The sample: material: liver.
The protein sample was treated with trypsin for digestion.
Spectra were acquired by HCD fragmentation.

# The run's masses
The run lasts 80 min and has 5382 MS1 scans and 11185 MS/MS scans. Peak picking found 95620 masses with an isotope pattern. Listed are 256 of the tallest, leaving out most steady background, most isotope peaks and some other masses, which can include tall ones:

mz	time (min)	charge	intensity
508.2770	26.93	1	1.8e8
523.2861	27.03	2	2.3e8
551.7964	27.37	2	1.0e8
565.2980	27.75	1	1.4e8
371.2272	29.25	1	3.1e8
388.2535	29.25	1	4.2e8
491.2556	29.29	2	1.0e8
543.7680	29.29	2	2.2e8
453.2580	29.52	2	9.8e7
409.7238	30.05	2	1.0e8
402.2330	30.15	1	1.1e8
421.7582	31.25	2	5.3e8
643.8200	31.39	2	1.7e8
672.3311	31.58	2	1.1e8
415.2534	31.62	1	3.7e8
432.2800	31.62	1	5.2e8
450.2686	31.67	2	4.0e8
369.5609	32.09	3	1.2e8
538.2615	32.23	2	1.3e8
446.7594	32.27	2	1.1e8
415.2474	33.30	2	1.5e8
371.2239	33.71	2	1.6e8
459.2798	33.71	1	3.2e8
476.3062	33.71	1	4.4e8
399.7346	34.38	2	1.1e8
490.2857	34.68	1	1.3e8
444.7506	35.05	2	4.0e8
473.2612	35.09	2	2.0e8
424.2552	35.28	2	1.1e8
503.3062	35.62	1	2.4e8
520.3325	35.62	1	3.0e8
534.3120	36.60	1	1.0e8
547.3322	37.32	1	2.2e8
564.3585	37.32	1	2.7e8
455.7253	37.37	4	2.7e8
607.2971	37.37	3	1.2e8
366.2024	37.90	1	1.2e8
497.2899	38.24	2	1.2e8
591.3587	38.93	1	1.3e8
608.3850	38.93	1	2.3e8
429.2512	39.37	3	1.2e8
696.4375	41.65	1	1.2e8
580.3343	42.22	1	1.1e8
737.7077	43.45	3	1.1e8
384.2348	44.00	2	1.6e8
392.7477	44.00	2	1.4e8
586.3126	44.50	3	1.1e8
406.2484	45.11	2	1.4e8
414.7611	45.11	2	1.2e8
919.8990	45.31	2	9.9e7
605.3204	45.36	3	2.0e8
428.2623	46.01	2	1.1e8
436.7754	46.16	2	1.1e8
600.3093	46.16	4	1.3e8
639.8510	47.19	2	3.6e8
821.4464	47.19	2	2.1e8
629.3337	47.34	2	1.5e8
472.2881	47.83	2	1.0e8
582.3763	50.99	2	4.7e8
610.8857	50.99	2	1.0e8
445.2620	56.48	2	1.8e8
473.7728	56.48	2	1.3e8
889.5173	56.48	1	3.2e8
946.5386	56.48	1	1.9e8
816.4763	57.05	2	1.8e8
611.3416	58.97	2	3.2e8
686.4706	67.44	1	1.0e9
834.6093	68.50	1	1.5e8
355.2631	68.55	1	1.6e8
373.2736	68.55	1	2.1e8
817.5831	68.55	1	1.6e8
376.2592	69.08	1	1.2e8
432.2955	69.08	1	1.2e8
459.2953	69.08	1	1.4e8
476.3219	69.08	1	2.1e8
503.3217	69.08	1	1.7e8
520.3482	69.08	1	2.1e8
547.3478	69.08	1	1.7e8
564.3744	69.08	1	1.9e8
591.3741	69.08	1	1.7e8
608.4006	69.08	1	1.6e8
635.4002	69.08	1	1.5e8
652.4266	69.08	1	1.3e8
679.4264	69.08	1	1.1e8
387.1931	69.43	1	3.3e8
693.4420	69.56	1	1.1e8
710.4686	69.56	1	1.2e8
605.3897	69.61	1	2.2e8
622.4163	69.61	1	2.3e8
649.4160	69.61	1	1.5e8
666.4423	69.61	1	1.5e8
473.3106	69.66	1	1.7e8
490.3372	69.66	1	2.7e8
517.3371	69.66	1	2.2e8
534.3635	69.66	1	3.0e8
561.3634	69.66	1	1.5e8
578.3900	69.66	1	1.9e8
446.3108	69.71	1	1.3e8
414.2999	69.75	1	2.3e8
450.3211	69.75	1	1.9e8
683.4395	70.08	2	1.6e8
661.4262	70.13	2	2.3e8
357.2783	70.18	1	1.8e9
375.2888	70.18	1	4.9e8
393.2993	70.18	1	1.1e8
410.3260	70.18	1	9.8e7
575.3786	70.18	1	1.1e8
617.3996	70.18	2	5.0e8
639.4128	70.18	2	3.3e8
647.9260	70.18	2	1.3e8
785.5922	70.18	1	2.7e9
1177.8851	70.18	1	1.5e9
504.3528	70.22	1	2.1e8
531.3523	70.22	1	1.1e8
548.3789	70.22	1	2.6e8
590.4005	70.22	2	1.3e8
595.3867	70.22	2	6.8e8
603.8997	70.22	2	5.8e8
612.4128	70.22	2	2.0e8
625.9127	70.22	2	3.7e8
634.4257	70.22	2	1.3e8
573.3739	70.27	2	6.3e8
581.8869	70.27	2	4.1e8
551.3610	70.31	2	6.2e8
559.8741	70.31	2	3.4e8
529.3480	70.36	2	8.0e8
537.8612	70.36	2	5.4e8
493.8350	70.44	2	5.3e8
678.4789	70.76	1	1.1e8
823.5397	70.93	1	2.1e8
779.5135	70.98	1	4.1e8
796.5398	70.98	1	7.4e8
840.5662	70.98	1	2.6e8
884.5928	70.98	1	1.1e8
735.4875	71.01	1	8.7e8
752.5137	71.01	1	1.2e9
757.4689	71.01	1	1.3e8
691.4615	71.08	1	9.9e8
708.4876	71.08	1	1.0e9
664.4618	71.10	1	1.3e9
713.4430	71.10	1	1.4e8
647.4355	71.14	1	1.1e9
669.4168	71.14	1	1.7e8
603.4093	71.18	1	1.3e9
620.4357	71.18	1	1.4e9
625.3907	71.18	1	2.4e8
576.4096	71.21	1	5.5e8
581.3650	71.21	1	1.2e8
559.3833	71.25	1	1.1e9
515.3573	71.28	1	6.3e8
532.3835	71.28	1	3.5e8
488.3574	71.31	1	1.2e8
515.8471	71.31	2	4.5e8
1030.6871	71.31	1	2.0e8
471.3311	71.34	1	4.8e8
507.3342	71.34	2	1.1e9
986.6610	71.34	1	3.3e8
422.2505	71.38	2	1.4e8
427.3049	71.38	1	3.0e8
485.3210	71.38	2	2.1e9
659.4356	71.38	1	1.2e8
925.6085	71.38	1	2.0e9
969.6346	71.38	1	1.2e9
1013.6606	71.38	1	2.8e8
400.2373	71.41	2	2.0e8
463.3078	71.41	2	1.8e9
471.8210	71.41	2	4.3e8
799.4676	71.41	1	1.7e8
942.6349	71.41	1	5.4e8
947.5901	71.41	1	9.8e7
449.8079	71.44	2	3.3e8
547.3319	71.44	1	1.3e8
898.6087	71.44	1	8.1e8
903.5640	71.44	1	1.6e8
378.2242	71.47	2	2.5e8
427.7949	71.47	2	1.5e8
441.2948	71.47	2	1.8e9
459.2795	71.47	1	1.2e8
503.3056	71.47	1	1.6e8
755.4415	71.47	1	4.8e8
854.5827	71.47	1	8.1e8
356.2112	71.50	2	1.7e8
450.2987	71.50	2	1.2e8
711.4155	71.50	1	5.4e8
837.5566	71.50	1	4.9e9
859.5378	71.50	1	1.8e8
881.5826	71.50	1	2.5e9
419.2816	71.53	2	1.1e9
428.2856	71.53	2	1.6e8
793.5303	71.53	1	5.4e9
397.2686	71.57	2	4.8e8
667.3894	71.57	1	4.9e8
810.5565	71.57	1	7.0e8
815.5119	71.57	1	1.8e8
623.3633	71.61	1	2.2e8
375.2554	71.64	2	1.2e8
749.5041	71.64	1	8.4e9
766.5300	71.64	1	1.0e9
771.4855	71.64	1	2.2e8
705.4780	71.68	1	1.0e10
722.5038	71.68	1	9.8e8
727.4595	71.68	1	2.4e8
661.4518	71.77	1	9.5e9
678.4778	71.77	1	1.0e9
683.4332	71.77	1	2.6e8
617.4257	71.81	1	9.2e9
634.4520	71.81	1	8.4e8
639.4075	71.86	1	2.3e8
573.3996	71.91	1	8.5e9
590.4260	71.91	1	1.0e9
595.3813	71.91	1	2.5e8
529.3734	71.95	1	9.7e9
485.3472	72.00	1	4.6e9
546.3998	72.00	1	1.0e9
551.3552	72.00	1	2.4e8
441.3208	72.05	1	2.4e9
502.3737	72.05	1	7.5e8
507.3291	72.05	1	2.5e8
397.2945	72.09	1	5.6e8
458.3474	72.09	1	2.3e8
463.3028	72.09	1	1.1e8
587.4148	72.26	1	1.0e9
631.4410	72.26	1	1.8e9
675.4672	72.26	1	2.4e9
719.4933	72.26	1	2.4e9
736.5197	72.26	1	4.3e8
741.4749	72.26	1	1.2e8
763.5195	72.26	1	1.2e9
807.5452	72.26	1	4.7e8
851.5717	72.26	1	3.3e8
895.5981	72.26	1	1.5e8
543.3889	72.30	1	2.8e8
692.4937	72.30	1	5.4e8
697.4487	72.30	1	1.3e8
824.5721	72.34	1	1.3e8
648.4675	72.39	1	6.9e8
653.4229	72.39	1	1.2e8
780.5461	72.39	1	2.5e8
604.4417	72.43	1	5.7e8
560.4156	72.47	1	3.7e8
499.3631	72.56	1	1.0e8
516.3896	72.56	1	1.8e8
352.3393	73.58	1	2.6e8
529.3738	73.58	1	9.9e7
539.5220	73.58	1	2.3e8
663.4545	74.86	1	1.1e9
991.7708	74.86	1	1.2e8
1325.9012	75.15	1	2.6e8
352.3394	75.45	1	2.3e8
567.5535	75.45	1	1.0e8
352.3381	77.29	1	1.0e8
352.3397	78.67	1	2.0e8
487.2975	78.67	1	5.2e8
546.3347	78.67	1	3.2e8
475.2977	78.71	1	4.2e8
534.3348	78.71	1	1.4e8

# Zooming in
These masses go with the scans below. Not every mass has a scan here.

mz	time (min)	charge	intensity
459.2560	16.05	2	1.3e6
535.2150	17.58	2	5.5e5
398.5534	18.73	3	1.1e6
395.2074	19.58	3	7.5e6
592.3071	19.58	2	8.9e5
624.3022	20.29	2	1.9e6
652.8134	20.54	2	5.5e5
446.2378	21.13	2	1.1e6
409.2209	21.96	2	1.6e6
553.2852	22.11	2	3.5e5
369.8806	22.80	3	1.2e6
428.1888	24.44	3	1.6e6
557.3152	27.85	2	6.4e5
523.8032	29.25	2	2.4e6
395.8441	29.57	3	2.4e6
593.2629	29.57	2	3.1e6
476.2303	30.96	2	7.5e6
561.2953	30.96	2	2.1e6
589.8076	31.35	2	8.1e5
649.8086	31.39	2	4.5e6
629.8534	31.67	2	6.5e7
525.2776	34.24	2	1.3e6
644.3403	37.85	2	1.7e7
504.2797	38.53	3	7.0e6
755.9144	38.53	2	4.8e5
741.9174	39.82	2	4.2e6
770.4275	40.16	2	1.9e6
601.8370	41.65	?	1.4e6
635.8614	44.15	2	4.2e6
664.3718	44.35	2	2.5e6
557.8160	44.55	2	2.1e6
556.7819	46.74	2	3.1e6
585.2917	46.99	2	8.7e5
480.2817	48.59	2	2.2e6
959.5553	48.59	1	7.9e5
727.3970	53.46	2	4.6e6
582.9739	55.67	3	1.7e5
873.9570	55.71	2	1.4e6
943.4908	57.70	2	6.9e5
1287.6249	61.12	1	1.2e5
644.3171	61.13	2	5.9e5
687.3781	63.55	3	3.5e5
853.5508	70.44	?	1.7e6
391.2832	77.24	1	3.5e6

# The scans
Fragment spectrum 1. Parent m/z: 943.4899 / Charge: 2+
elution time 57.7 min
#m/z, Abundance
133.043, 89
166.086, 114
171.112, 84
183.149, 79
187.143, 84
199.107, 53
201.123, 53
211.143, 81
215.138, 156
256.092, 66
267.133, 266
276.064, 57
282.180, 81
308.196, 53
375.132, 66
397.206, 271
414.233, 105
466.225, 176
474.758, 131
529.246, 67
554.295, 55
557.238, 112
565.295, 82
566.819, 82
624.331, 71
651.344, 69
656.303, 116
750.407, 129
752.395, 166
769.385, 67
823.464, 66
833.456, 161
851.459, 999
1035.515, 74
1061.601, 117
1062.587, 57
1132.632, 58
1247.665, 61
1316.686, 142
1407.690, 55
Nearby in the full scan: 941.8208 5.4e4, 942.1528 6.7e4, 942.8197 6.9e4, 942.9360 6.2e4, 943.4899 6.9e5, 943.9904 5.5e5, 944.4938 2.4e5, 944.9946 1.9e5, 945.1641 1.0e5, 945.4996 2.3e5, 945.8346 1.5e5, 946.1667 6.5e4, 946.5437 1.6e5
What it could be:
- TPPLGSAQVPLADC(cam)VLTF: 98%
Matched peaks:
  133.043 imm C(cam)
  166.086 y1
  171.112 a2
  183.149 internal PL-CO
  187.143 internal LT-CO
  199.107 b2
  211.143 internal PL
  215.138 internal LT
  267.133 y2
  276.064 internal DC(cam)
  282.180 internal PLA
  308.196 internal PPL
  375.132 internal DC(cam)V
  397.206 internal PLAD
  554.295 internal PLGSAQ
  557.238 internal PLADC(cam)
  624.331 b7
  656.303 internal PLADC(cam)V
  752.395 b8
  823.464 a9
  833.456 b9-H2O
  851.459 b9
  1035.515 y9
  1061.601 b11
  1132.632 b12
  1247.665 b13
  1407.690 b14

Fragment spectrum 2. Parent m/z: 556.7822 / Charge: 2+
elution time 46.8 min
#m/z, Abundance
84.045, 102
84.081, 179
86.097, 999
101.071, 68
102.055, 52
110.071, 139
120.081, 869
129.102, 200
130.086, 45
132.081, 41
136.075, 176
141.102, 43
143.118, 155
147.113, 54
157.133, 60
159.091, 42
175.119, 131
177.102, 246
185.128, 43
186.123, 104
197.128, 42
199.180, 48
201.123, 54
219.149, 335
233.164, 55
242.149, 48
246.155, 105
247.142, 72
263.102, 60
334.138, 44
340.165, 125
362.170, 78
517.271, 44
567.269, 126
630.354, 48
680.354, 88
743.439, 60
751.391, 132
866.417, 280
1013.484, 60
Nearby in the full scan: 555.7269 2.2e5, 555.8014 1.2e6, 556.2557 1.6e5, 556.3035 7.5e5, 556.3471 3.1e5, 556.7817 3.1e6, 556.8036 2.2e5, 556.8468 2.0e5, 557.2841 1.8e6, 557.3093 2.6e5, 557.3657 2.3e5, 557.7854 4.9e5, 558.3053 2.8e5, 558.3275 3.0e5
What it could be:
- VFDAIMNFR: 99%
Matched peaks:
  86.097 imm L/I
  120.081 imm F
  157.133 internal AI-CO
  175.119 y1
  185.128 internal AI
  219.149 a2
  247.142 b2
  263.102 internal FD
  334.138 internal FDA
  362.170 b3
  567.269 y4
  680.354 y5
  751.391 y6
  866.417 y7
  1013.484 y8

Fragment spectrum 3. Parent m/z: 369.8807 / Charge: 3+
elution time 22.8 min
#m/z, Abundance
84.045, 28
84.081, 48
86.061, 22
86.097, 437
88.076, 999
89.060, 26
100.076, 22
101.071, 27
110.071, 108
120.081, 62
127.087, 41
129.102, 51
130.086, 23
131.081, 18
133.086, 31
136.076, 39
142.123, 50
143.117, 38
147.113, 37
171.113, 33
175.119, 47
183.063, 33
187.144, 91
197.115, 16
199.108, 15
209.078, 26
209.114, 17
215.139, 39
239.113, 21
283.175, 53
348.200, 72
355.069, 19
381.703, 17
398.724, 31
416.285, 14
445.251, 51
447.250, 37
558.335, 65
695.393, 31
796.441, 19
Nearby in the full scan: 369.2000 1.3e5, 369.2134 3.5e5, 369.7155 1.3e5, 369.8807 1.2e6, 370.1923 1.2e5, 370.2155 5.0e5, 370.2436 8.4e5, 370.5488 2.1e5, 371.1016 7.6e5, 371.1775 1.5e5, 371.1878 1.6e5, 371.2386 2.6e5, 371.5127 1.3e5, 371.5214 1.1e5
What it could be:
- ITPTHIQAAR: 99%
Matched peaks:
  84.045 imm Q-NH3
  86.097 imm L/I
  101.071 imm Q
  110.071 imm H
  175.119 y1
  187.144 a2
  215.139 b2
  348.200 y6^2
  398.724 y7^2
  445.251 y4
  447.250 y8^2
  558.335 y5
  695.393 y6
  796.441 y7

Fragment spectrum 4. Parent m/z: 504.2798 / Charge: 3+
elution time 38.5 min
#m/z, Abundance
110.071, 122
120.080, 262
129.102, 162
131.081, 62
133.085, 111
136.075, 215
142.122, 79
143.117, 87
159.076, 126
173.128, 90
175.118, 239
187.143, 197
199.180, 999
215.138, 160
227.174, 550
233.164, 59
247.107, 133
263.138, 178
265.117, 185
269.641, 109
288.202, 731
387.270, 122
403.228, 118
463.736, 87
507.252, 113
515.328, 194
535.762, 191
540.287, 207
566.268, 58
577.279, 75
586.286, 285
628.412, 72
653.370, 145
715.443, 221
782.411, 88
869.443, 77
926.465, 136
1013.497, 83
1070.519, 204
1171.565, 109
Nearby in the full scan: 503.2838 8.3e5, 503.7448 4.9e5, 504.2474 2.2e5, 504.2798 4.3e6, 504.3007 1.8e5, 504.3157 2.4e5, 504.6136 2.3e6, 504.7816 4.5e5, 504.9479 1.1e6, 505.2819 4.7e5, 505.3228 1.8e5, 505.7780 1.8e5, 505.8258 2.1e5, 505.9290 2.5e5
What it could be:
- LLITGSGSELHDLR: 99%
Matched peaks:
  110.071 imm H
  131.081 internal TG-CO
  159.076 internal TG
  175.118 y1
  187.143 internal IT-CO
  199.180 a2
  215.138 internal IT
  227.174 b2
  288.202 y2
  403.228 y3
  463.736 y8^2
  507.252 y9^2
  535.762 y10^2
  540.287 y4
  577.279 y11-H2O^2
  586.286 y11^2
  653.370 y5
  782.411 y6
  869.443 y7
  926.465 y8
  1013.497 y9
  1070.519 y10
  1171.565 y11

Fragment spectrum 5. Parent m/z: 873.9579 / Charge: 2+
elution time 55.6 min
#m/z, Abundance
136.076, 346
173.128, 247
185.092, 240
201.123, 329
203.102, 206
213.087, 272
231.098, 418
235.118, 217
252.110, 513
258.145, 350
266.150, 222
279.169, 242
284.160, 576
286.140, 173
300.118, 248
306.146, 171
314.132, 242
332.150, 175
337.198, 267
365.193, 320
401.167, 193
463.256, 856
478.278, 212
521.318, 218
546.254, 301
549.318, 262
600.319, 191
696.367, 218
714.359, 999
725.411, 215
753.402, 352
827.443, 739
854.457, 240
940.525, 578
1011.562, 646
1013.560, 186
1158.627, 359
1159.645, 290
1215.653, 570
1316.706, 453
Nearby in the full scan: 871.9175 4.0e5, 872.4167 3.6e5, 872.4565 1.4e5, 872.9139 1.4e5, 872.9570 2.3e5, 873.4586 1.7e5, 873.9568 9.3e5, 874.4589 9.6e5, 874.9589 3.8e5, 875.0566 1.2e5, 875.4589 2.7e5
What it could be:
- LSTETGFALLGGHPSFL: 99%
Matched peaks:
  173.128 a2
  185.092 internal PS
  201.123 b2
  203.102 internal TE-CO
  213.087 internal TE-H2O
  231.098 internal TE
  235.118 internal HP
  252.110 internal GGH
  279.169 y2
  284.160 b3-H2O
  306.146 internal TGF
  365.193 internal LGGH
  463.256 y4
  600.319 y5
  714.359 y7
  827.443 y8
  940.525 y9
  1011.562 y10
  1158.627 y11
  1215.653 y12
  1316.706 y13

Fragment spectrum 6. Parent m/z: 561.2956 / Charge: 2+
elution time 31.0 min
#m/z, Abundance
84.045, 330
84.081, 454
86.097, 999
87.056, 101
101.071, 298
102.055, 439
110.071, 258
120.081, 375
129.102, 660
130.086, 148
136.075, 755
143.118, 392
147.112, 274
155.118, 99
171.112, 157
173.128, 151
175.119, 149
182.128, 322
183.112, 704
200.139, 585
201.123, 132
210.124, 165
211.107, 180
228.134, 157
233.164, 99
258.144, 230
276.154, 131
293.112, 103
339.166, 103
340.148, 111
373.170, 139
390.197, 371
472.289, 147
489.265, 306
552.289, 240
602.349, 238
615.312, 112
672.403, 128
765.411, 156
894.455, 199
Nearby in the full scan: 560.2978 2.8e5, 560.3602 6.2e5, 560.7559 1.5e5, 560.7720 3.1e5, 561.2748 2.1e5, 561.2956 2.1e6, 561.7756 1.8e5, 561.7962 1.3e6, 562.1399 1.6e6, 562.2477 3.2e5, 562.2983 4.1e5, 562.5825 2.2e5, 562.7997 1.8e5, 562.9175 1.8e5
What it could be:
- QVEYLVNEK: 99%
Matched peaks:
  84.045 imm E-H2O
  84.081 imm K-NH3
  86.097 imm L/I
  87.056 imm N
  101.071 a1
  102.055 imm E
  129.102 y1-H2O
  130.086 y1-NH3
  136.075 imm Y
  147.112 y1
  200.139 a2
  210.124 b2-H2O
  211.107 b2-NH3
  228.134 b2
  258.144 y2-H2O
  276.154 y2
  293.112 internal EY
  339.166 b3-H2O
  340.148 b3-NH3
  373.170 y3-NH3
  390.197 y3
  489.265 y4
  552.289 p-H2O^2
  602.349 y5
  615.312 b5-H2O
  765.411 y6
  894.455 y7

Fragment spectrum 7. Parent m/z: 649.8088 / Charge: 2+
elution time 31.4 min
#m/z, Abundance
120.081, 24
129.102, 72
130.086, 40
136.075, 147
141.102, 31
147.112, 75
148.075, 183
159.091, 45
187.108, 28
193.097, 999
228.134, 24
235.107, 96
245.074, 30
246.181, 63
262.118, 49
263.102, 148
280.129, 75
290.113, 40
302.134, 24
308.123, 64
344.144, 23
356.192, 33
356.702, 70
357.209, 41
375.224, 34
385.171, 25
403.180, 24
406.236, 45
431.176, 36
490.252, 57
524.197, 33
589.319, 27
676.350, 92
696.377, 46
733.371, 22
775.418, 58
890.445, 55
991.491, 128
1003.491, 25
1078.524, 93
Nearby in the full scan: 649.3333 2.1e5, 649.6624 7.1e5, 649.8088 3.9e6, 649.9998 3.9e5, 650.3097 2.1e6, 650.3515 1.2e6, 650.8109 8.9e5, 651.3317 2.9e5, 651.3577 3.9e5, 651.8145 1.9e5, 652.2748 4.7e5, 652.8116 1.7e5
What it could be:
- (cam)-YSTDVSVDEVK: 85%
- something unlisted: 15%
Matched peaks:
  129.102 y1-H2O
  130.086 y1-NH3
  136.075 imm Y
  147.112 y1
  187.108 internal VS
  193.097 a1
  246.181 y2
  280.129 a2
  290.113 b2-H2O
  302.134 internal DVS
  308.123 b2
  344.144 internal VDE
  357.209 y3-H2O
  375.224 y3
  403.180 internal STDV
  431.176 internal SVDE
  490.252 y4
  524.197 b4
  589.319 y5
  676.350 y6
  775.418 y7
  890.445 y8
  991.491 y9
  1078.524 y10

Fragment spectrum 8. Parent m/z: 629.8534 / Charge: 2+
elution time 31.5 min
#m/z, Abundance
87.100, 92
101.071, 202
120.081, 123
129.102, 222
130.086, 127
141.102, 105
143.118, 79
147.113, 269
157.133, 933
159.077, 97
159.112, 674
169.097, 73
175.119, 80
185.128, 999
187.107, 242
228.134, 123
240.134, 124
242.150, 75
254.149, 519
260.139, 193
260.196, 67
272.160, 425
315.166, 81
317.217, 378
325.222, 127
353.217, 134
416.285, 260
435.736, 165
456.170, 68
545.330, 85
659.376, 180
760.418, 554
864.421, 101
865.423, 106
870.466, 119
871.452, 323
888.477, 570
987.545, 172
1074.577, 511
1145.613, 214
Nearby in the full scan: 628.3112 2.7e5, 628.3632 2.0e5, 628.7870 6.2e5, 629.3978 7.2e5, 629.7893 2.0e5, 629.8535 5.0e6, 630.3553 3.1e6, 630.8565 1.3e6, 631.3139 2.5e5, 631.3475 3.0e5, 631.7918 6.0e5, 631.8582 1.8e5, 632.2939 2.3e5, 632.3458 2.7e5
What it could be:
- IASVQTNEVGLK: 99%
Matched peaks:
  101.071 imm Q
  129.102 y1-H2O
  130.086 y1-NH3
  147.113 y1
  157.133 a2
  159.077 internal AS
  159.112 internal SV-CO
  169.097 internal SV-H2O
  185.128 b2
  187.107 internal SV
  228.134 internal VQ
  254.149 b3-H2O
  260.196 y2
  272.160 b3
  315.166 internal SVQ
  317.217 y3
  353.217 b4-H2O
  416.285 y4
  435.736 y8-H2O^2
  545.330 y5
  659.376 y6
  760.418 y7
  870.466 y8-H2O
  871.452 y8-NH3
  888.477 y8
  987.545 y9
  1074.577 y10
  1145.613 y11

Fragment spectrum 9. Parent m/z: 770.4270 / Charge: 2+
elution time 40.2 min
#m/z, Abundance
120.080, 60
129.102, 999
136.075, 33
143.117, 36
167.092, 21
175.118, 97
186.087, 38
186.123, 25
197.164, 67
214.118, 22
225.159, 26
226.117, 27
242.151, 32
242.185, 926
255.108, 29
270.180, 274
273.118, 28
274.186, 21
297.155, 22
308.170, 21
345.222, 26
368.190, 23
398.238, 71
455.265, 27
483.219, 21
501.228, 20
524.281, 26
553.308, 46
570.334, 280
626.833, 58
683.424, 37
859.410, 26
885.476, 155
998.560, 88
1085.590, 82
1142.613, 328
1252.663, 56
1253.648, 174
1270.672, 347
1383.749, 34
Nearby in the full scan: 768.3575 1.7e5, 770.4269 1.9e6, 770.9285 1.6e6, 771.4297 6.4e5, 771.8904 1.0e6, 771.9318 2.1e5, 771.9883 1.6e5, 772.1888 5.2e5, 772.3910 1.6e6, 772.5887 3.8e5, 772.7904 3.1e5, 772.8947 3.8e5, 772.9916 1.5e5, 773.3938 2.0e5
What it could be:
- (cam)-VIQGSLDSLPQAVR: 80%
- something unlisted: 20%
Matched peaks:
  129.102 a1
  175.118 y1
  186.087 internal QG
  226.117 internal PQ
  242.151 internal IQ
  242.185 a2
  255.108 internal QGS-H2O
  270.180 b2
  273.118 internal QGS
  274.186 y2
  297.155 internal PQA
  345.222 y3
  398.238 b3
  455.265 b4
  524.281 b5-H2O
  553.308 y5-NH3
  570.334 y5
  626.833 y12-H2O^2
  683.424 y6
  885.476 y8
  998.560 y9
  1085.590 y10
  1142.613 y11
  1252.663 y12-H2O
  1253.648 y12-NH3
  1270.672 y12
  1383.749 y13

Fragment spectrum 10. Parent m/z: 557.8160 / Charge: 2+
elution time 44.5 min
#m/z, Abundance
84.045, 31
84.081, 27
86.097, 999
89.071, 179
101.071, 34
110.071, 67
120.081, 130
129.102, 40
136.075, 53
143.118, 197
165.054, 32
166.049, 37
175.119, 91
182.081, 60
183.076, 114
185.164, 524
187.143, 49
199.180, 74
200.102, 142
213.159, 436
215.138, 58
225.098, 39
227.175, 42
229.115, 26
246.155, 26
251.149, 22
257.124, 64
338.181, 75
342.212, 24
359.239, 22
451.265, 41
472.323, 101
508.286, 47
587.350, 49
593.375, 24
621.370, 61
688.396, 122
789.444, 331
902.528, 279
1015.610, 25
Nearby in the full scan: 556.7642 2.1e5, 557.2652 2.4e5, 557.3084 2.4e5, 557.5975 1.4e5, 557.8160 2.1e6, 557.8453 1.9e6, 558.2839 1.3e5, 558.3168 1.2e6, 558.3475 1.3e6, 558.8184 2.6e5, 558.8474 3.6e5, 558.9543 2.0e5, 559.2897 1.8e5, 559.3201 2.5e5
What it could be: unassigned

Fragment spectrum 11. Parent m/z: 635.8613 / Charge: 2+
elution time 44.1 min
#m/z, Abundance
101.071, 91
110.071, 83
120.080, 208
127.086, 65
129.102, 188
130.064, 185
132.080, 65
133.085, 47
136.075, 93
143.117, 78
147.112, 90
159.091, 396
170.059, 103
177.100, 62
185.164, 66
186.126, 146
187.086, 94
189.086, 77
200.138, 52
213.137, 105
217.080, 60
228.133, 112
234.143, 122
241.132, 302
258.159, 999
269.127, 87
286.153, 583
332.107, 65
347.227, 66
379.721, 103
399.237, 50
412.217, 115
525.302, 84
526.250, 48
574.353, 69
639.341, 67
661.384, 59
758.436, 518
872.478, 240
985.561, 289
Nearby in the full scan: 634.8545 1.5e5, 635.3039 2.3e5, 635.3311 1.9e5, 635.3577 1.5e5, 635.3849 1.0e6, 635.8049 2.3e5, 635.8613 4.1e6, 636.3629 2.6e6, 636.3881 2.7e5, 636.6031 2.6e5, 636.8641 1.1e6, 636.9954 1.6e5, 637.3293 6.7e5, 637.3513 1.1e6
What it could be:
- WVINPSGGLISK: 99%
Matched peaks:
  129.102 y1-H2O
  147.112 y1
  159.091 imm W
  200.138 internal IN-CO
  228.133 internal IN
  234.143 y2
  258.159 a2
  286.153 b2
  347.227 y3
  379.721 y8^2
  399.237 b3
  412.217 internal INPS
  525.302 internal PSGGLI
  574.353 y6
  661.384 y7
  758.436 y8
  872.478 y9
  985.561 y10

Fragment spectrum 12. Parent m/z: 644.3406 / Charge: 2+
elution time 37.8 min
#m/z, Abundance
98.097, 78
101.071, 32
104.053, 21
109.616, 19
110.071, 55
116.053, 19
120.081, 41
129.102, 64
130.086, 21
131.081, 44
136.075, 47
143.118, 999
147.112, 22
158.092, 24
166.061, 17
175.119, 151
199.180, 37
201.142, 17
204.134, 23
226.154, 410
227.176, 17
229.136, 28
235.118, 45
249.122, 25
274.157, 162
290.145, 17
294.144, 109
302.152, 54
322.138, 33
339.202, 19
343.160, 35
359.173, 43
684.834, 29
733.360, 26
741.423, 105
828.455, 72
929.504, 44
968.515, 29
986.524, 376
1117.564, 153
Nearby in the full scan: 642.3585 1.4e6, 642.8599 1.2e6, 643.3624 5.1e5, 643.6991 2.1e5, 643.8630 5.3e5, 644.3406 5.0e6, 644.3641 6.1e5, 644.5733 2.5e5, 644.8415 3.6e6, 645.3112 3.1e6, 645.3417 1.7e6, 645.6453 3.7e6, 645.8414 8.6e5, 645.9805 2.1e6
What it could be:
- (cam)-IMGTSPLQIDR: 80%
- something unlisted: 20%
Matched peaks:
  101.071 imm Q
  104.053 imm M
  143.118 a1
  158.092 y1-NH3
  175.119 y1
  274.157 a2
  290.145 y2
  302.152 b2
  339.202 internal PLQ
  343.160 internal GTSP
  359.173 b3
  741.423 y6
  828.455 y7
  929.504 y8
  968.515 y9-H2O
  986.524 y9
  1117.564 y10

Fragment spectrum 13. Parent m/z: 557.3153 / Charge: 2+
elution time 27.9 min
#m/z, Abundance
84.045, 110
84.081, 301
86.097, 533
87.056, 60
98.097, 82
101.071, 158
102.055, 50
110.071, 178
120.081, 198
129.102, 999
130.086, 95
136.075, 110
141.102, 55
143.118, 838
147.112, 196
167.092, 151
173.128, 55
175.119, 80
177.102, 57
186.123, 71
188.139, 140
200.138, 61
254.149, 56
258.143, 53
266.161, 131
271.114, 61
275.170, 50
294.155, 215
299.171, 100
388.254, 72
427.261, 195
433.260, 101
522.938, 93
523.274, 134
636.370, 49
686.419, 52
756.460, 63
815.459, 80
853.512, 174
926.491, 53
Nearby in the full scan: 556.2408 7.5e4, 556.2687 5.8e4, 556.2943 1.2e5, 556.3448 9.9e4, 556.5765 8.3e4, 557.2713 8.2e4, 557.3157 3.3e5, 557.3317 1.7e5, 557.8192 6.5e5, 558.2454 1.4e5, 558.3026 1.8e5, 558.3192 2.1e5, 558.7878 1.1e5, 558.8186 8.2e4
What it could be:
- (cam)-IQEGAAVLQK: 75%
- something unlisted: 25%
Matched peaks:
  84.045 imm E-H2O
  84.081 imm K-NH3
  86.097 imm L/I
  101.071 imm Q
  102.055 imm E
  129.102 y1-H2O
  130.086 y1-NH3
  143.118 a1
  147.112 y1
  258.143 y2-NH3
  275.170 y2
  299.171 b2
  388.254 y3
  686.419 y7
  815.459 y8
  926.491 y9-NH3

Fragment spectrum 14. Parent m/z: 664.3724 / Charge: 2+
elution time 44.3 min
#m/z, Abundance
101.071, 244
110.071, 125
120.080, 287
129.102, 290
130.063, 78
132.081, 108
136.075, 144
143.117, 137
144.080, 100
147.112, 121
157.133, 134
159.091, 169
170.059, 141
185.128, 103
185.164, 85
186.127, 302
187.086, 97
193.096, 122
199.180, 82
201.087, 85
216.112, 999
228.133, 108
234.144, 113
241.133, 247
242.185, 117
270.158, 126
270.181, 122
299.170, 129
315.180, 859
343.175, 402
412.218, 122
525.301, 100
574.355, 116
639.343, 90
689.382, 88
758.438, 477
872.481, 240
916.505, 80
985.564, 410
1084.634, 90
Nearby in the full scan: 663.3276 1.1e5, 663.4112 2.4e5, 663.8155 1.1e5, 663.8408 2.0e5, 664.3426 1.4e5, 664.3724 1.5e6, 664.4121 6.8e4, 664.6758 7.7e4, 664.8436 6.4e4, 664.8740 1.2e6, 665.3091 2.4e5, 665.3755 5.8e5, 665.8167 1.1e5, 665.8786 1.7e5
Compared with scan 11, this peptide measures about 57.02 Da heavier. Shared peaks include scan 11's y1, y2, y6, y8, y9 and y10. Moved by the same mass: that scan's b2 to 343.175.
What it could be:
- (cam)-WVINPSGGLISK: 75%
- something unlisted: 25%
Matched peaks:
  129.102 y1-H2O
  147.112 y1
  159.091 imm W
  216.112 a1
  228.133 internal IN
  234.144 y2
  315.180 a2
  343.175 b2
  412.218 internal INPS
  525.301 internal PSGGLI
  574.355 y6
  758.438 y8
  872.481 y9
  985.564 y10
  1084.634 y11

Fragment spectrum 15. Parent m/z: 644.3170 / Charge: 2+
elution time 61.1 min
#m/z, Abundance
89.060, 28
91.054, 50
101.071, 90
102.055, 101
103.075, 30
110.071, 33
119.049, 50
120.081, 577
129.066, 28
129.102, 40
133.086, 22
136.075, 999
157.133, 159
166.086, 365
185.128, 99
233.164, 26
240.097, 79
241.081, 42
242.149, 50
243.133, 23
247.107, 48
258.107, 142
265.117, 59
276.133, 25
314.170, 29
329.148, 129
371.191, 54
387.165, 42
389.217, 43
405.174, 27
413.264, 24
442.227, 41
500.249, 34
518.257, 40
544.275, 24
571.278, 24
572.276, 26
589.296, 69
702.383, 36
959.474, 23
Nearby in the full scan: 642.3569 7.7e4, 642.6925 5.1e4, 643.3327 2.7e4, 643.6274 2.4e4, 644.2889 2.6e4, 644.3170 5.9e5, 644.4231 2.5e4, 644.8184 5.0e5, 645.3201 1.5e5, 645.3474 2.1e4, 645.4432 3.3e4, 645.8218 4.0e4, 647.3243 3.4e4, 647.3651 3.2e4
What it could be:
- ALEQFLQEYF: 99%
Matched peaks:
  101.071 imm Q
  102.055 imm E
  120.081 imm F
  136.075 imm Y
  157.133 a2
  166.086 y1
  185.128 b2
  240.097 internal EQ-H2O
  242.149 internal LQ
  243.133 internal LE
  258.107 internal EQ
  276.133 internal QF
  314.170 b3
  329.148 y2
  371.191 internal LEQ
  387.165 internal EQF-H2O
  389.217 internal QFL
  405.174 internal EQF
  442.227 b4
  518.257 internal LEQF
  589.296 b5
  702.383 b6
  959.474 b8

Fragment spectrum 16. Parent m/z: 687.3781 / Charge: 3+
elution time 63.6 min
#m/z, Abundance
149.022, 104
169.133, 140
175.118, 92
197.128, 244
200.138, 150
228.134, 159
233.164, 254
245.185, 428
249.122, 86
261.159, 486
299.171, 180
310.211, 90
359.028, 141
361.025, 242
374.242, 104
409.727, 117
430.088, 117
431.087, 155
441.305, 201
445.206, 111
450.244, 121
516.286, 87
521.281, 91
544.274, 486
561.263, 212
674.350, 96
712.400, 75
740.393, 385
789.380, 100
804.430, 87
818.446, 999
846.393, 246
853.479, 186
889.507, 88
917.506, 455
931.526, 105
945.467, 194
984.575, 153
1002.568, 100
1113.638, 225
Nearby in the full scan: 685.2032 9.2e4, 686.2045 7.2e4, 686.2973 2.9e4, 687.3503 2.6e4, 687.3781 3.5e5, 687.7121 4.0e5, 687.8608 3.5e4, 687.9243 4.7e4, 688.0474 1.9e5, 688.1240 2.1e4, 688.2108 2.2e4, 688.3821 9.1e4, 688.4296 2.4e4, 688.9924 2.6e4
What it could be:
- (cam)-VAAFDLDGVLALPSIAGAFR: 75%
- something unlisted: 25%
Matched peaks:
  175.118 y1
  200.138 a2
  228.134 b2
  299.171 b3
  409.727 y8^2
  450.244 y4
  521.281 y5
  561.263 b5
  674.350 b6
  789.380 b7
  818.446 y8
  846.393 b8
  931.526 y9
  945.467 b9
  1002.568 y10

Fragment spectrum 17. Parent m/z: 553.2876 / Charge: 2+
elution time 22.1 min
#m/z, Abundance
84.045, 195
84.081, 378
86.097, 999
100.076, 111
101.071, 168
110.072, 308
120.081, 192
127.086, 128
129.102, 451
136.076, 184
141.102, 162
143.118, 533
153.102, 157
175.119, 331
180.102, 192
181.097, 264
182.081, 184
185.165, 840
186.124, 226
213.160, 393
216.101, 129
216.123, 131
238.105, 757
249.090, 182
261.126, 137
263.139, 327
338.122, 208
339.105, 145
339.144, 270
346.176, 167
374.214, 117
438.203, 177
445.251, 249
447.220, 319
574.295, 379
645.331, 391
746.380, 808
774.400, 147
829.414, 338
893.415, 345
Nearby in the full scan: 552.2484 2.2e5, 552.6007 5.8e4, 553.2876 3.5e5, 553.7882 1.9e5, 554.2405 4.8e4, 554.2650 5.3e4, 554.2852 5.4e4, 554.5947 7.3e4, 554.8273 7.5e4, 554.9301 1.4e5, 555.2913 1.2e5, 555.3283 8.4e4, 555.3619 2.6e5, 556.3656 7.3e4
What it could be:
- VLM(ox)TAEAAQR: 99%
Matched peaks:
  84.045 imm E-H2O
  86.097 imm L/I
  101.071 imm Q
  175.119 y1
  185.165 a2
  213.160 b2
  249.090 internal M(ox)T
  261.126 internal LM(ox)
  374.214 y3
  438.203 y8-H2O^2
  445.251 y4
  574.295 y5
  645.331 y6
  746.380 y7
  829.414 y8-CH4SO
  893.415 y8

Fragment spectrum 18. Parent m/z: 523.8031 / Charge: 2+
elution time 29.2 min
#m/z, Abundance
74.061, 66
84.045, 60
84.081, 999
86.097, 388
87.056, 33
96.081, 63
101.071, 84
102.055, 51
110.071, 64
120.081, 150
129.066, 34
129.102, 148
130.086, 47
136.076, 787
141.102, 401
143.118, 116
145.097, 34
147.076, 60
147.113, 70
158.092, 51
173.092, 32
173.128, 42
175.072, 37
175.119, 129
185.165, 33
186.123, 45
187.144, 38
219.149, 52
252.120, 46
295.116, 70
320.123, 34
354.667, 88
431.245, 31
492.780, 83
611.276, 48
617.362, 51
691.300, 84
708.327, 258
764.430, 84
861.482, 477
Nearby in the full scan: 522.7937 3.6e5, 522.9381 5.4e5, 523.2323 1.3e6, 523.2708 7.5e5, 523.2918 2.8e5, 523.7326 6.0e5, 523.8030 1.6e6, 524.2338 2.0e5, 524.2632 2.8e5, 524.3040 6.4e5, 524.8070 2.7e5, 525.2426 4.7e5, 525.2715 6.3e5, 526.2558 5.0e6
What it could be:
- (cam)-KPFTEVIR: 80%
- K(cam)PFTEVIR: 10%
The fragments leave the site open.
Matched peaks (first sequence):
  74.061 imm T
  84.045 imm E-H2O
  84.081 imm K-NH3
  86.097 imm L/I
  102.055 imm E
  120.081 imm F
  158.092 y1-NH3
  175.119 y1
  186.123 b1
  431.245 y7^2
  617.362 y5
  764.430 y6
  861.482 y7

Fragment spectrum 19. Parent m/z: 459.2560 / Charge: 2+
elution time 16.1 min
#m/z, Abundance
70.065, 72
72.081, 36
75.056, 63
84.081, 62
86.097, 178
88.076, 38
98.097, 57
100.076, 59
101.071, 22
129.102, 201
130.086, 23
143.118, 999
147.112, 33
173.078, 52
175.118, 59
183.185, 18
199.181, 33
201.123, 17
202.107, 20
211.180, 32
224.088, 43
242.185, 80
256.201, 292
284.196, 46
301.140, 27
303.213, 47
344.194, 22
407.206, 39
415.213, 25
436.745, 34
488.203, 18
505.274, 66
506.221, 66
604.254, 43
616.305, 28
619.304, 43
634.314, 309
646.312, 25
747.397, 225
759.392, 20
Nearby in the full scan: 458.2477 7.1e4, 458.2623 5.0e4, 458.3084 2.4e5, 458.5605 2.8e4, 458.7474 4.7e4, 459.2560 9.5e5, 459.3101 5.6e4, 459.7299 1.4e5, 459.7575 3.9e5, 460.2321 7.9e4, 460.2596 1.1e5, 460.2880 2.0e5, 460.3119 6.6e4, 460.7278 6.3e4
What it could be:
- (cam)-ILESDRK: 85%
- something unlisted: 15%
Matched peaks:
  84.081 imm K-NH3
  86.097 imm L/I
  129.102 y1-H2O
  130.086 y1-NH3
  143.118 a1
  147.112 y1
  256.201 a2
  284.196 b2
  303.213 y2
  505.274 y4
  616.305 y5-H2O
  634.314 y5
  747.397 y6

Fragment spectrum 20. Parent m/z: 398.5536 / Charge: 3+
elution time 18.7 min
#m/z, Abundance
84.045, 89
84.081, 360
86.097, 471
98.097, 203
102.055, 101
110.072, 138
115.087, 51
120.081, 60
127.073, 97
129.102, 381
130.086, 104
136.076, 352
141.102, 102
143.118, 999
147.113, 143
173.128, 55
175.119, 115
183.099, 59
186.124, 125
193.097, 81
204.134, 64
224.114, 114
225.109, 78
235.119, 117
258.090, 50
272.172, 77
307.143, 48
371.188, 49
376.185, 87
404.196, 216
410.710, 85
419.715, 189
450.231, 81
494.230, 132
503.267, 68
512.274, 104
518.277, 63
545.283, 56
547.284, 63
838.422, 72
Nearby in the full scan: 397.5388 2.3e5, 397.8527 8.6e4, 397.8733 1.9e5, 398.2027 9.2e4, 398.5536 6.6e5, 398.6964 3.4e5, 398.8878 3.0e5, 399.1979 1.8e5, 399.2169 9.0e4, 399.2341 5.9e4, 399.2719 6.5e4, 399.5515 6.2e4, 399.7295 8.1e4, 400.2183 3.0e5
What it could be:
- (cam)-IGKPHTVPC(cam)K: 65%
- something unlisted: 35%
Matched peaks:
  84.081 imm K-NH3
  86.097 imm L/I
  110.072 imm H
  129.102 y1-H2O
  130.086 y1-NH3
  143.118 a1
  147.113 y1
  186.124 internal GK
  235.119 internal PH
  258.090 internal PC(cam)
  307.143 y2
  371.188 y6^2
  404.196 y3
  410.710 y7-H2O^2
  419.715 y7^2
  503.267 y4
  512.274 y9^2
  838.422 y7

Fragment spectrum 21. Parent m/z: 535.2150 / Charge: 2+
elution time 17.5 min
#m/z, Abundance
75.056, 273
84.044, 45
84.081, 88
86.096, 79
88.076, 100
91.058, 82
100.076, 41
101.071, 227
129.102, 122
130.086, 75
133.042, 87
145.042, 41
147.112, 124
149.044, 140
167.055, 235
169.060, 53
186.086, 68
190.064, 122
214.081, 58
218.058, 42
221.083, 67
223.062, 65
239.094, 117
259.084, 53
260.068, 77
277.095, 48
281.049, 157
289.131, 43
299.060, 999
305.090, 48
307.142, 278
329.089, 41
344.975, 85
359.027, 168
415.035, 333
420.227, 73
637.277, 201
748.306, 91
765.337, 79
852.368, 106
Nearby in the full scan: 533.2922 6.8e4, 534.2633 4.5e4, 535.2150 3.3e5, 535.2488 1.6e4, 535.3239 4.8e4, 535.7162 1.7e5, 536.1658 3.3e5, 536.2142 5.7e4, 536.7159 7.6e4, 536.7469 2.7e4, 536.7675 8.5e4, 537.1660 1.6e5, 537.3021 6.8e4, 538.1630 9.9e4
What it could be:
- (cam)-C(cam)SQGC(cam)IC(cam)K: 90%
Matched peaks:
  84.044 imm Q-NH3
  84.081 imm K-NH3
  86.096 imm L/I
  101.071 imm Q
  129.102 y1-H2O
  130.086 y1-NH3
  133.042 imm C(cam)
  147.112 y1
  190.064 a1
  218.058 b1
  277.095 a2
  289.131 y2-H2O
  305.090 b2
  307.142 y2
  420.227 y3
  637.277 y5
  748.306 y6-NH3
  765.337 y6
  852.368 y7

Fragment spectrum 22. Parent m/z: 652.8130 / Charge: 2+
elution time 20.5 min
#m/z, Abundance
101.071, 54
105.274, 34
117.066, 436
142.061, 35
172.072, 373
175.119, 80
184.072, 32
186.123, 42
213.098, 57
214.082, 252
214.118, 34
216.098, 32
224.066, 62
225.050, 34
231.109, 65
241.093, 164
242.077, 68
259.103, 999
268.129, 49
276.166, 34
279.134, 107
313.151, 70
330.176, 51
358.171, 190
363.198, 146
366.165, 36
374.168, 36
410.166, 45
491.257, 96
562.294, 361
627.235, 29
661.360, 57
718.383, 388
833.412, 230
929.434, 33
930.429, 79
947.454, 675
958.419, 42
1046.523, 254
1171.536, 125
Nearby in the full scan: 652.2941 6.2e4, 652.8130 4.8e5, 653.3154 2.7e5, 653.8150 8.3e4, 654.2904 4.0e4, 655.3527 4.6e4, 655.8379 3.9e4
What it could be:
- (cam)-SNVNDGVAQSTR: 70%
- something unlisted: 30%
Matched peaks:
  101.071 imm Q
  117.066 a1
  175.119 y1
  186.123 internal NV-CO
  214.118 internal NV
  216.098 internal QS
  231.109 a2
  241.093 b2-H2O
  242.077 b2-NH3
  259.103 b2
  276.166 y2
  330.176 a3
  358.171 b3
  363.198 y3
  491.257 y4
  562.294 y5
  627.235 b6-NH3
  661.360 y6
  718.383 y7
  833.412 y8
  930.429 y9-NH3
  947.454 y9
  1046.523 y10

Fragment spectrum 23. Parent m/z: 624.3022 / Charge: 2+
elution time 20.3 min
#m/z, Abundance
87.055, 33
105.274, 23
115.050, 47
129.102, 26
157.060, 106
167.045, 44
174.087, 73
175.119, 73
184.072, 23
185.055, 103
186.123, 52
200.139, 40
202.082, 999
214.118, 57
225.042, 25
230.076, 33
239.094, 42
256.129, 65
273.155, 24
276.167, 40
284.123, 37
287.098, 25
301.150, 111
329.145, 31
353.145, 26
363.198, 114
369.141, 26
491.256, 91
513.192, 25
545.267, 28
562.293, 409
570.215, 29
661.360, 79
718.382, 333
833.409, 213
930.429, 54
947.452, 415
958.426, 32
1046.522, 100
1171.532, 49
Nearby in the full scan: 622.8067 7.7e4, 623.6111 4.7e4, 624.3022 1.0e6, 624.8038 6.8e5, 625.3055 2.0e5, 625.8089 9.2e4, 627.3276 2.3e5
What it could be:
- SNVNDGVAQSTR: 99%
Matched peaks:
  87.055 imm N
  174.087 a2
  175.119 y1
  184.072 b2-H2O
  185.055 b2-NH3
  186.123 internal NV-CO
  202.082 b2
  214.118 internal NV
  230.076 internal ND
  273.155 a3
  276.167 y2
  284.123 b3-NH3
  287.098 internal NDG
  301.150 b3
  329.145 internal VND
  363.198 y3
  491.256 y4
  513.192 b5-NH3
  545.267 y5-NH3
  562.293 y5
  570.215 b6-NH3
  661.360 y6
  718.382 y7
  833.409 y8
  930.429 y9-NH3
  947.452 y9
  1046.522 y10

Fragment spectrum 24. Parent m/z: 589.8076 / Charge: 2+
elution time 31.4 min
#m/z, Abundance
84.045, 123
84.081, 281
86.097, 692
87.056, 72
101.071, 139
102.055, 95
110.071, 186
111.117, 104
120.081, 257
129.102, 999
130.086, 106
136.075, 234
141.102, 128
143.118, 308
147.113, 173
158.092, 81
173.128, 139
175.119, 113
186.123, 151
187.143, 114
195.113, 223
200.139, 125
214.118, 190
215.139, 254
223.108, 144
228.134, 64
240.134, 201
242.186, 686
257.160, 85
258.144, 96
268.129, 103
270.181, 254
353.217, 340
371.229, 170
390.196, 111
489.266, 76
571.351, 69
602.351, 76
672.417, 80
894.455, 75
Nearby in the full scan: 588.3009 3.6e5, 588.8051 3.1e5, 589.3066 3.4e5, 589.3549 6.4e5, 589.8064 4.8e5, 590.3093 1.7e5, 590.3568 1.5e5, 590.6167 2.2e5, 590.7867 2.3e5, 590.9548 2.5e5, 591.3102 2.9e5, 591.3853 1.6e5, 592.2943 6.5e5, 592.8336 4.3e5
Compared with scan 6, this peptide measures about 57.02 Da heavier. The peaks in common include that scan's y1, y3, y4, y5 and y7.
What it could be:
- (cam)-QVEYLVNEK: 70%
- something unlisted: 30%
Matched peaks:
  84.045 imm E-H2O
  84.081 imm K-NH3
  86.097 imm L/I
  87.056 imm N
  101.071 imm Q
  102.055 imm E
  129.102 y1-H2O
  130.086 y1-NH3
  136.075 imm Y
  147.113 y1
  158.092 a1
  257.160 a2
  258.144 y2-H2O
  268.129 b2-NH3
  390.196 y3
  489.266 y4
  602.351 y5
  894.455 y7

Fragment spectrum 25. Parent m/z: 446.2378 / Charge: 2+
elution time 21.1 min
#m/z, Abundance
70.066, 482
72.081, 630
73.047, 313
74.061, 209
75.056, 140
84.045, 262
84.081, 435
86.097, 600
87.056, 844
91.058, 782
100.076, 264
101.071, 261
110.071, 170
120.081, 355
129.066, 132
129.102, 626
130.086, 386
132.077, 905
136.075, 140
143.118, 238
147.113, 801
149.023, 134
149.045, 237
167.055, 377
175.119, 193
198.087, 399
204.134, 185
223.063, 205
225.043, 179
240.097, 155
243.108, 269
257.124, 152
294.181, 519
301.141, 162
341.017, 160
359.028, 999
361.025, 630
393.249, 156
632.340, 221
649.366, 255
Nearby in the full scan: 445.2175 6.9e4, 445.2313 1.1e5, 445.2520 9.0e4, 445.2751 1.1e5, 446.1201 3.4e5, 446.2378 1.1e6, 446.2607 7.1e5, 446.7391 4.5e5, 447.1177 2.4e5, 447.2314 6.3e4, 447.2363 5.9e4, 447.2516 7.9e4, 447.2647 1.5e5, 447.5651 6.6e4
What it could be:
- (cam)-GQQQVFK: 55%
- something unlisted: 45%
Matched peaks:
  72.081 imm V
  84.045 imm Q-NH3
  84.081 imm K-NH3
  87.056 a1
  101.071 imm Q
  120.081 imm F
  129.102 y1-H2O
  130.086 y1-NH3
  147.113 y1
  243.108 b2
  294.181 y2
  393.249 y3
  632.340 y5-NH3
  649.366 y5

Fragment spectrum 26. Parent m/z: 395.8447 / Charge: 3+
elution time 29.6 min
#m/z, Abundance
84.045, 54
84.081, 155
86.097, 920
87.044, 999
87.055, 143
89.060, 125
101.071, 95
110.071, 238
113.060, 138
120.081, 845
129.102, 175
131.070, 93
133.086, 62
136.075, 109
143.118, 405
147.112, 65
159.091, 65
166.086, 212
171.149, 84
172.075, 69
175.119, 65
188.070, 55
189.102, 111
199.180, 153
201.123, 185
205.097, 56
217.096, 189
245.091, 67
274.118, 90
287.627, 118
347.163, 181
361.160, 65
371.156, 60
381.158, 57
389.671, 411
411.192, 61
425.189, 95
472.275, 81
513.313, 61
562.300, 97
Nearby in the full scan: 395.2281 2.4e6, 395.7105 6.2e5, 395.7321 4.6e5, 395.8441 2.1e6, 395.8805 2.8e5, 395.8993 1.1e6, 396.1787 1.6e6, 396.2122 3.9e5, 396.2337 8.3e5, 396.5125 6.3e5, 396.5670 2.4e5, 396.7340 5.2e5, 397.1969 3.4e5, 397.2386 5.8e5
What it could be:
- HNHQGFGAGNF: 98%
Matched peaks:
  84.045 imm Q-NH3
  87.055 imm N
  101.071 imm Q
  110.071 imm H
  120.081 imm F
  166.086 y1
  287.627 b5^2
  361.160 b6^2
  371.156 b3-H2O
  381.158 b7-NH3^2
  389.671 b7^2
  425.189 b8^2

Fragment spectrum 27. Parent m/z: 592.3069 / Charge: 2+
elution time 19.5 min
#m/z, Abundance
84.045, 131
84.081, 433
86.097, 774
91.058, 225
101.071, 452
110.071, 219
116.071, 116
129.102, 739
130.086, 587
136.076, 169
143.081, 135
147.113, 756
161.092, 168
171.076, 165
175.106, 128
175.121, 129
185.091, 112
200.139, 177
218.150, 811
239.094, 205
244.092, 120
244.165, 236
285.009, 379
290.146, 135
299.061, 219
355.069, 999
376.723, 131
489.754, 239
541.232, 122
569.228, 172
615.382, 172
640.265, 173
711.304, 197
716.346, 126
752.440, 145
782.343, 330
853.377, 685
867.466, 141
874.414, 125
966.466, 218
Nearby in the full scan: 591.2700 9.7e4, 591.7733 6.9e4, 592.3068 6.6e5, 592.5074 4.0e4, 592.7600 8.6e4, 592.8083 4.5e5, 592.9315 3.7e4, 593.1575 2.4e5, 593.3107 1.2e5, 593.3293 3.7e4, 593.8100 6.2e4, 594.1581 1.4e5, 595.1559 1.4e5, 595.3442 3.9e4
What it could be:
- STQDHAAAAIAK: 99%
Matched peaks:
  84.045 imm Q-NH3
  84.081 imm K-NH3
  86.097 imm L/I
  101.071 imm Q
  110.071 imm H
  129.102 y1-H2O
  130.086 y1-NH3
  143.081 internal AA
  147.113 y1
  161.092 a2
  171.076 b2-H2O
  200.139 y2-H2O
  218.150 y2
  244.092 internal QD
  376.723 y8^2
  489.754 y10-NH3^2
  541.232 a5
  569.228 b5
  615.382 y7
  640.265 b6
  711.304 b7
  752.440 y8
  782.343 b8
  853.377 b9
  867.466 y9
  966.466 b10

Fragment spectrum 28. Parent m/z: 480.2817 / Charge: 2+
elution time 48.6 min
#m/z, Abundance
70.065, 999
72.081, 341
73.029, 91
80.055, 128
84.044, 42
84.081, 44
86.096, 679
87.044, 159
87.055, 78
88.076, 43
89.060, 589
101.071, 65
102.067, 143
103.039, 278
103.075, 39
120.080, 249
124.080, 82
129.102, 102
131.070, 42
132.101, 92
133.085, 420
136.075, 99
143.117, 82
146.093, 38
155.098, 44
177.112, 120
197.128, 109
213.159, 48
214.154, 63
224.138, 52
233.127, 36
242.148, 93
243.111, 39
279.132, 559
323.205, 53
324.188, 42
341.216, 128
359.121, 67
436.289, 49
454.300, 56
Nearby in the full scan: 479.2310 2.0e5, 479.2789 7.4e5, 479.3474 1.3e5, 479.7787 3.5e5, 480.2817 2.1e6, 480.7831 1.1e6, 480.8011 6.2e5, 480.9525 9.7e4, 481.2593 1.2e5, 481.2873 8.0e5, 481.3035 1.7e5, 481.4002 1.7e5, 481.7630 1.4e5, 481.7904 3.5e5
What it could be:
- QLVLLNPY: 90%
Matched peaks:
  70.065 imm P
  72.081 imm V
  84.044 imm Q-NH3
  86.096 imm L/I
  87.055 imm N
  101.071 a1
  136.075 imm Y
  213.159 internal LV
  214.154 a2
  224.138 b2-H2O
  242.148 b2
  279.132 y2
  323.205 b3-H2O
  324.188 b3-NH3
  341.216 b3
  436.289 b4-H2O
  454.300 b4

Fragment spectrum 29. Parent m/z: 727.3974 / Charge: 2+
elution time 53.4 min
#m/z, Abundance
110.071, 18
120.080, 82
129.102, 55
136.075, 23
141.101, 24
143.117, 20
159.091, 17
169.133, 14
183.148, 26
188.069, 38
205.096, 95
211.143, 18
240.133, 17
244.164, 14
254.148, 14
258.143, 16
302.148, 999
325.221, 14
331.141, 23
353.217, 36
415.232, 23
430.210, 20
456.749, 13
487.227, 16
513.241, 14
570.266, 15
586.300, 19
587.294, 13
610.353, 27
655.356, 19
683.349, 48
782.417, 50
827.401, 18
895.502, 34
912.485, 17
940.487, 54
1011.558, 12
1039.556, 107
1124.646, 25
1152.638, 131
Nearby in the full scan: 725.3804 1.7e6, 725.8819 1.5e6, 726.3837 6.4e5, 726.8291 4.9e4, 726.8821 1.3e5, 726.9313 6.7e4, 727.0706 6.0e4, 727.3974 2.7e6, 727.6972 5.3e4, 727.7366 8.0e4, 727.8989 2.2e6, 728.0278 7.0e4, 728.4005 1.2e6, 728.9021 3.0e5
What it could be:
- KEPVGVC(cam)GIVIPW: 99%
Matched peaks:
  159.091 imm W
  183.148 internal IP-CO
  205.096 y1
  211.143 internal IP
  240.133 b2-H2O
  254.148 internal PVG
  258.143 b2
  302.148 y2
  331.141 internal C(cam)GI
  353.217 internal PVGV
  415.232 y3
  430.210 internal VC(cam)GI
  570.266 internal PVGVC(cam)G
  610.353 b6
  827.401 b8
  940.487 b9
  1011.558 a10
  1039.556 b10
  1124.646 a11
  1152.638 b11

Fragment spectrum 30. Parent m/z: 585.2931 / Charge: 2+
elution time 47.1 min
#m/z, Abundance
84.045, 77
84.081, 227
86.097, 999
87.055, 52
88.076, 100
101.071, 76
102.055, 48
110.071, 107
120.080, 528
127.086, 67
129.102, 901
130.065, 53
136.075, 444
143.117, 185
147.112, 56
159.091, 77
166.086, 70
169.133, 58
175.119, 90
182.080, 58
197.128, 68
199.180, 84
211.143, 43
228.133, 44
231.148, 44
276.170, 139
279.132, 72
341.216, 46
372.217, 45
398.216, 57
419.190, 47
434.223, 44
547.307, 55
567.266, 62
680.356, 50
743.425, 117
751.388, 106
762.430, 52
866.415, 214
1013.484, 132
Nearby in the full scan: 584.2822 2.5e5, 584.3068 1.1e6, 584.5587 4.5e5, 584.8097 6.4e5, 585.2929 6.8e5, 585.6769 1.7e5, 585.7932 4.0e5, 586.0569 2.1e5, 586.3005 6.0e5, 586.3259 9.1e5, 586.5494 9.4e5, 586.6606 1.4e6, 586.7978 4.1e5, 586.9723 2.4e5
Relative to scan 2, this peptide measures about 57.02 Da heavier. The peaks in common include that scan's y1, y4, y5, y6, y7 and y8. Moved by the same mass: that scan's b3 to 419.190.
What it could be:
- (cam)-VFDAIMNFR: 85%
- something unlisted: 15%
Matched peaks:
  86.097 imm L/I
  87.055 imm N
  120.080 imm F
  129.102 a1
  175.119 y1
  276.170 a2
  419.190 b3
  567.266 y4
  680.356 y5
  751.388 y6
  866.415 y7
  1013.484 y8

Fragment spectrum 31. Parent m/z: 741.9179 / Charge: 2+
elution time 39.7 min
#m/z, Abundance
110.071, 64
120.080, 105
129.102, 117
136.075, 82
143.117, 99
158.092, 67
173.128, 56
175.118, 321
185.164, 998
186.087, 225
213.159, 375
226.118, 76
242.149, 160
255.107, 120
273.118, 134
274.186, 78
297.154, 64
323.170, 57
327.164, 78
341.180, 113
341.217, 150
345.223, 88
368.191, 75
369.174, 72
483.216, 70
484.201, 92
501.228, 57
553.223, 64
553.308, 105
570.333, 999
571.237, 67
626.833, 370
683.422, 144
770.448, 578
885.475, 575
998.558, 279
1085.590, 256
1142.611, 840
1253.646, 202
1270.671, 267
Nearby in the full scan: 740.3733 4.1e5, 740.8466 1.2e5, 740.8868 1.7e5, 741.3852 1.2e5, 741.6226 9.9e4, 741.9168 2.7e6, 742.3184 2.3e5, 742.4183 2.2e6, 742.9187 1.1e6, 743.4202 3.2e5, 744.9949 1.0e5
What it could be:
- VIQGSLDSLPQAVR: 99%
Matched peaks:
  158.092 y1-NH3
  175.118 y1
  185.164 a2
  186.087 internal QG
  213.159 b2
  226.118 internal PQ
  242.149 internal IQ
  255.107 internal QGS-H2O
  273.118 internal QGS
  274.186 y2
  297.154 internal PQA
  341.217 b3
  345.223 y3
  553.308 y5-NH3
  570.333 y5
  626.833 y12-H2O^2
  683.422 y6
  770.448 y7
  885.475 y8
  998.558 y9
  1085.590 y10
  1142.611 y11
  1253.646 y12-NH3
  1270.671 y12

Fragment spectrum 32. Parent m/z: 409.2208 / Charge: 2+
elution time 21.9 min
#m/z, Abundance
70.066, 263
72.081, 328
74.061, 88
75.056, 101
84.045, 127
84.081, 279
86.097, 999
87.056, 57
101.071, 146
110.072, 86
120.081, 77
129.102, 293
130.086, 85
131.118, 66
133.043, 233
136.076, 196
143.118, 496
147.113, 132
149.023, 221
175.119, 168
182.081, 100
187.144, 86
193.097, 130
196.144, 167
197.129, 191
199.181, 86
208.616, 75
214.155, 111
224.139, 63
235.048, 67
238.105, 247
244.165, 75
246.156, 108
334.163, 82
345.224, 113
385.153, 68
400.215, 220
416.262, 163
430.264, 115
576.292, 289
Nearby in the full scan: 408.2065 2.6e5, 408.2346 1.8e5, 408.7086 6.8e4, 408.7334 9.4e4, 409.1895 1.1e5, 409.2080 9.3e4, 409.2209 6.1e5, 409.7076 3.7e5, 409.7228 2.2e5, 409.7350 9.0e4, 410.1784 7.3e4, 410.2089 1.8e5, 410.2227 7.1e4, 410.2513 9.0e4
What it could be:
- QLC(cam)AVAR: 99%
Matched peaks:
  72.081 imm V
  84.045 imm Q-NH3
  86.097 imm L/I
  101.071 a1
  133.043 imm C(cam)
  175.119 y1
  214.155 a2
  224.139 b2-H2O
  246.156 y2
  345.224 y3
  385.153 b3-NH3
  400.215 p-H2O^2
  416.262 y4
  576.292 y5

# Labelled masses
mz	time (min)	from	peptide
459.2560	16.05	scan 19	(cam)-ILESDRK
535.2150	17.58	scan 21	(cam)-C(cam)SQGC(cam)IC(cam)K
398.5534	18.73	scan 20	(cam)-IGKPHTVPC(cam)K (uncertain)
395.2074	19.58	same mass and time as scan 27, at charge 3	STQDHAAAAIAK
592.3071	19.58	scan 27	STQDHAAAAIAK
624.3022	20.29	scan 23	SNVNDGVAQSTR
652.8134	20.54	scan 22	(cam)-SNVNDGVAQSTR (uncertain)
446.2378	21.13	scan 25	(cam)-GQQQVFK (uncertain)
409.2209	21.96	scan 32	QLC(cam)AVAR
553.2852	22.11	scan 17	VLM(ox)TAEAAQR
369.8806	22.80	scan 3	ITPTHIQAAR
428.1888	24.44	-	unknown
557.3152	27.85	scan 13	(cam)-IQEGAAVLQK (uncertain)
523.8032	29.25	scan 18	(cam)-KPFTEVIR (site uncertain)
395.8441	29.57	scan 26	HNHQGFGAGNF
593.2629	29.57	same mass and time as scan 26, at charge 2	HNHQGFGAGNF
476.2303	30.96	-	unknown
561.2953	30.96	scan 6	QVEYLVNEK
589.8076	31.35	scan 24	(cam)-QVEYLVNEK (uncertain)
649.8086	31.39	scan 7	(cam)-YSTDVSVDEVK
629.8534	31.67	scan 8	IASVQTNEVGLK
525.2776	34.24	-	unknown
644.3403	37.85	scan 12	(cam)-IMGTSPLQIDR (uncertain)
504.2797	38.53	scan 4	LLITGSGSELHDLR
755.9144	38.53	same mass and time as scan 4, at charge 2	LLITGSGSELHDLR
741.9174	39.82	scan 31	VIQGSLDSLPQAVR
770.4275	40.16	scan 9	(cam)-VIQGSLDSLPQAVR (uncertain)
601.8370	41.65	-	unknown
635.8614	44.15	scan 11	WVINPSGGLISK
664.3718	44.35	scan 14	(cam)-WVINPSGGLISK (uncertain)
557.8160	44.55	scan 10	unknown
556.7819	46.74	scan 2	VFDAIMNFR
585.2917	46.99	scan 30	(cam)-VFDAIMNFR
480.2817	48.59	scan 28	QLVLLNPY
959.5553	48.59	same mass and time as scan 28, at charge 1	QLVLLNPY
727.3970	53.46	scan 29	KEPVGVC(cam)GIVIPW
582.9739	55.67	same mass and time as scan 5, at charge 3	LSTETGFALLGGHPSFL
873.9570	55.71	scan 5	LSTETGFALLGGHPSFL
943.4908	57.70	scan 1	TPPLGSAQVPLADC(cam)VLTF
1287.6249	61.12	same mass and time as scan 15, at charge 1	ALEQFLQEYF
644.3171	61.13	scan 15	ALEQFLQEYF
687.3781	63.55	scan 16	(cam)-VAAFDLDGVLALPSIAGAFR (uncertain)
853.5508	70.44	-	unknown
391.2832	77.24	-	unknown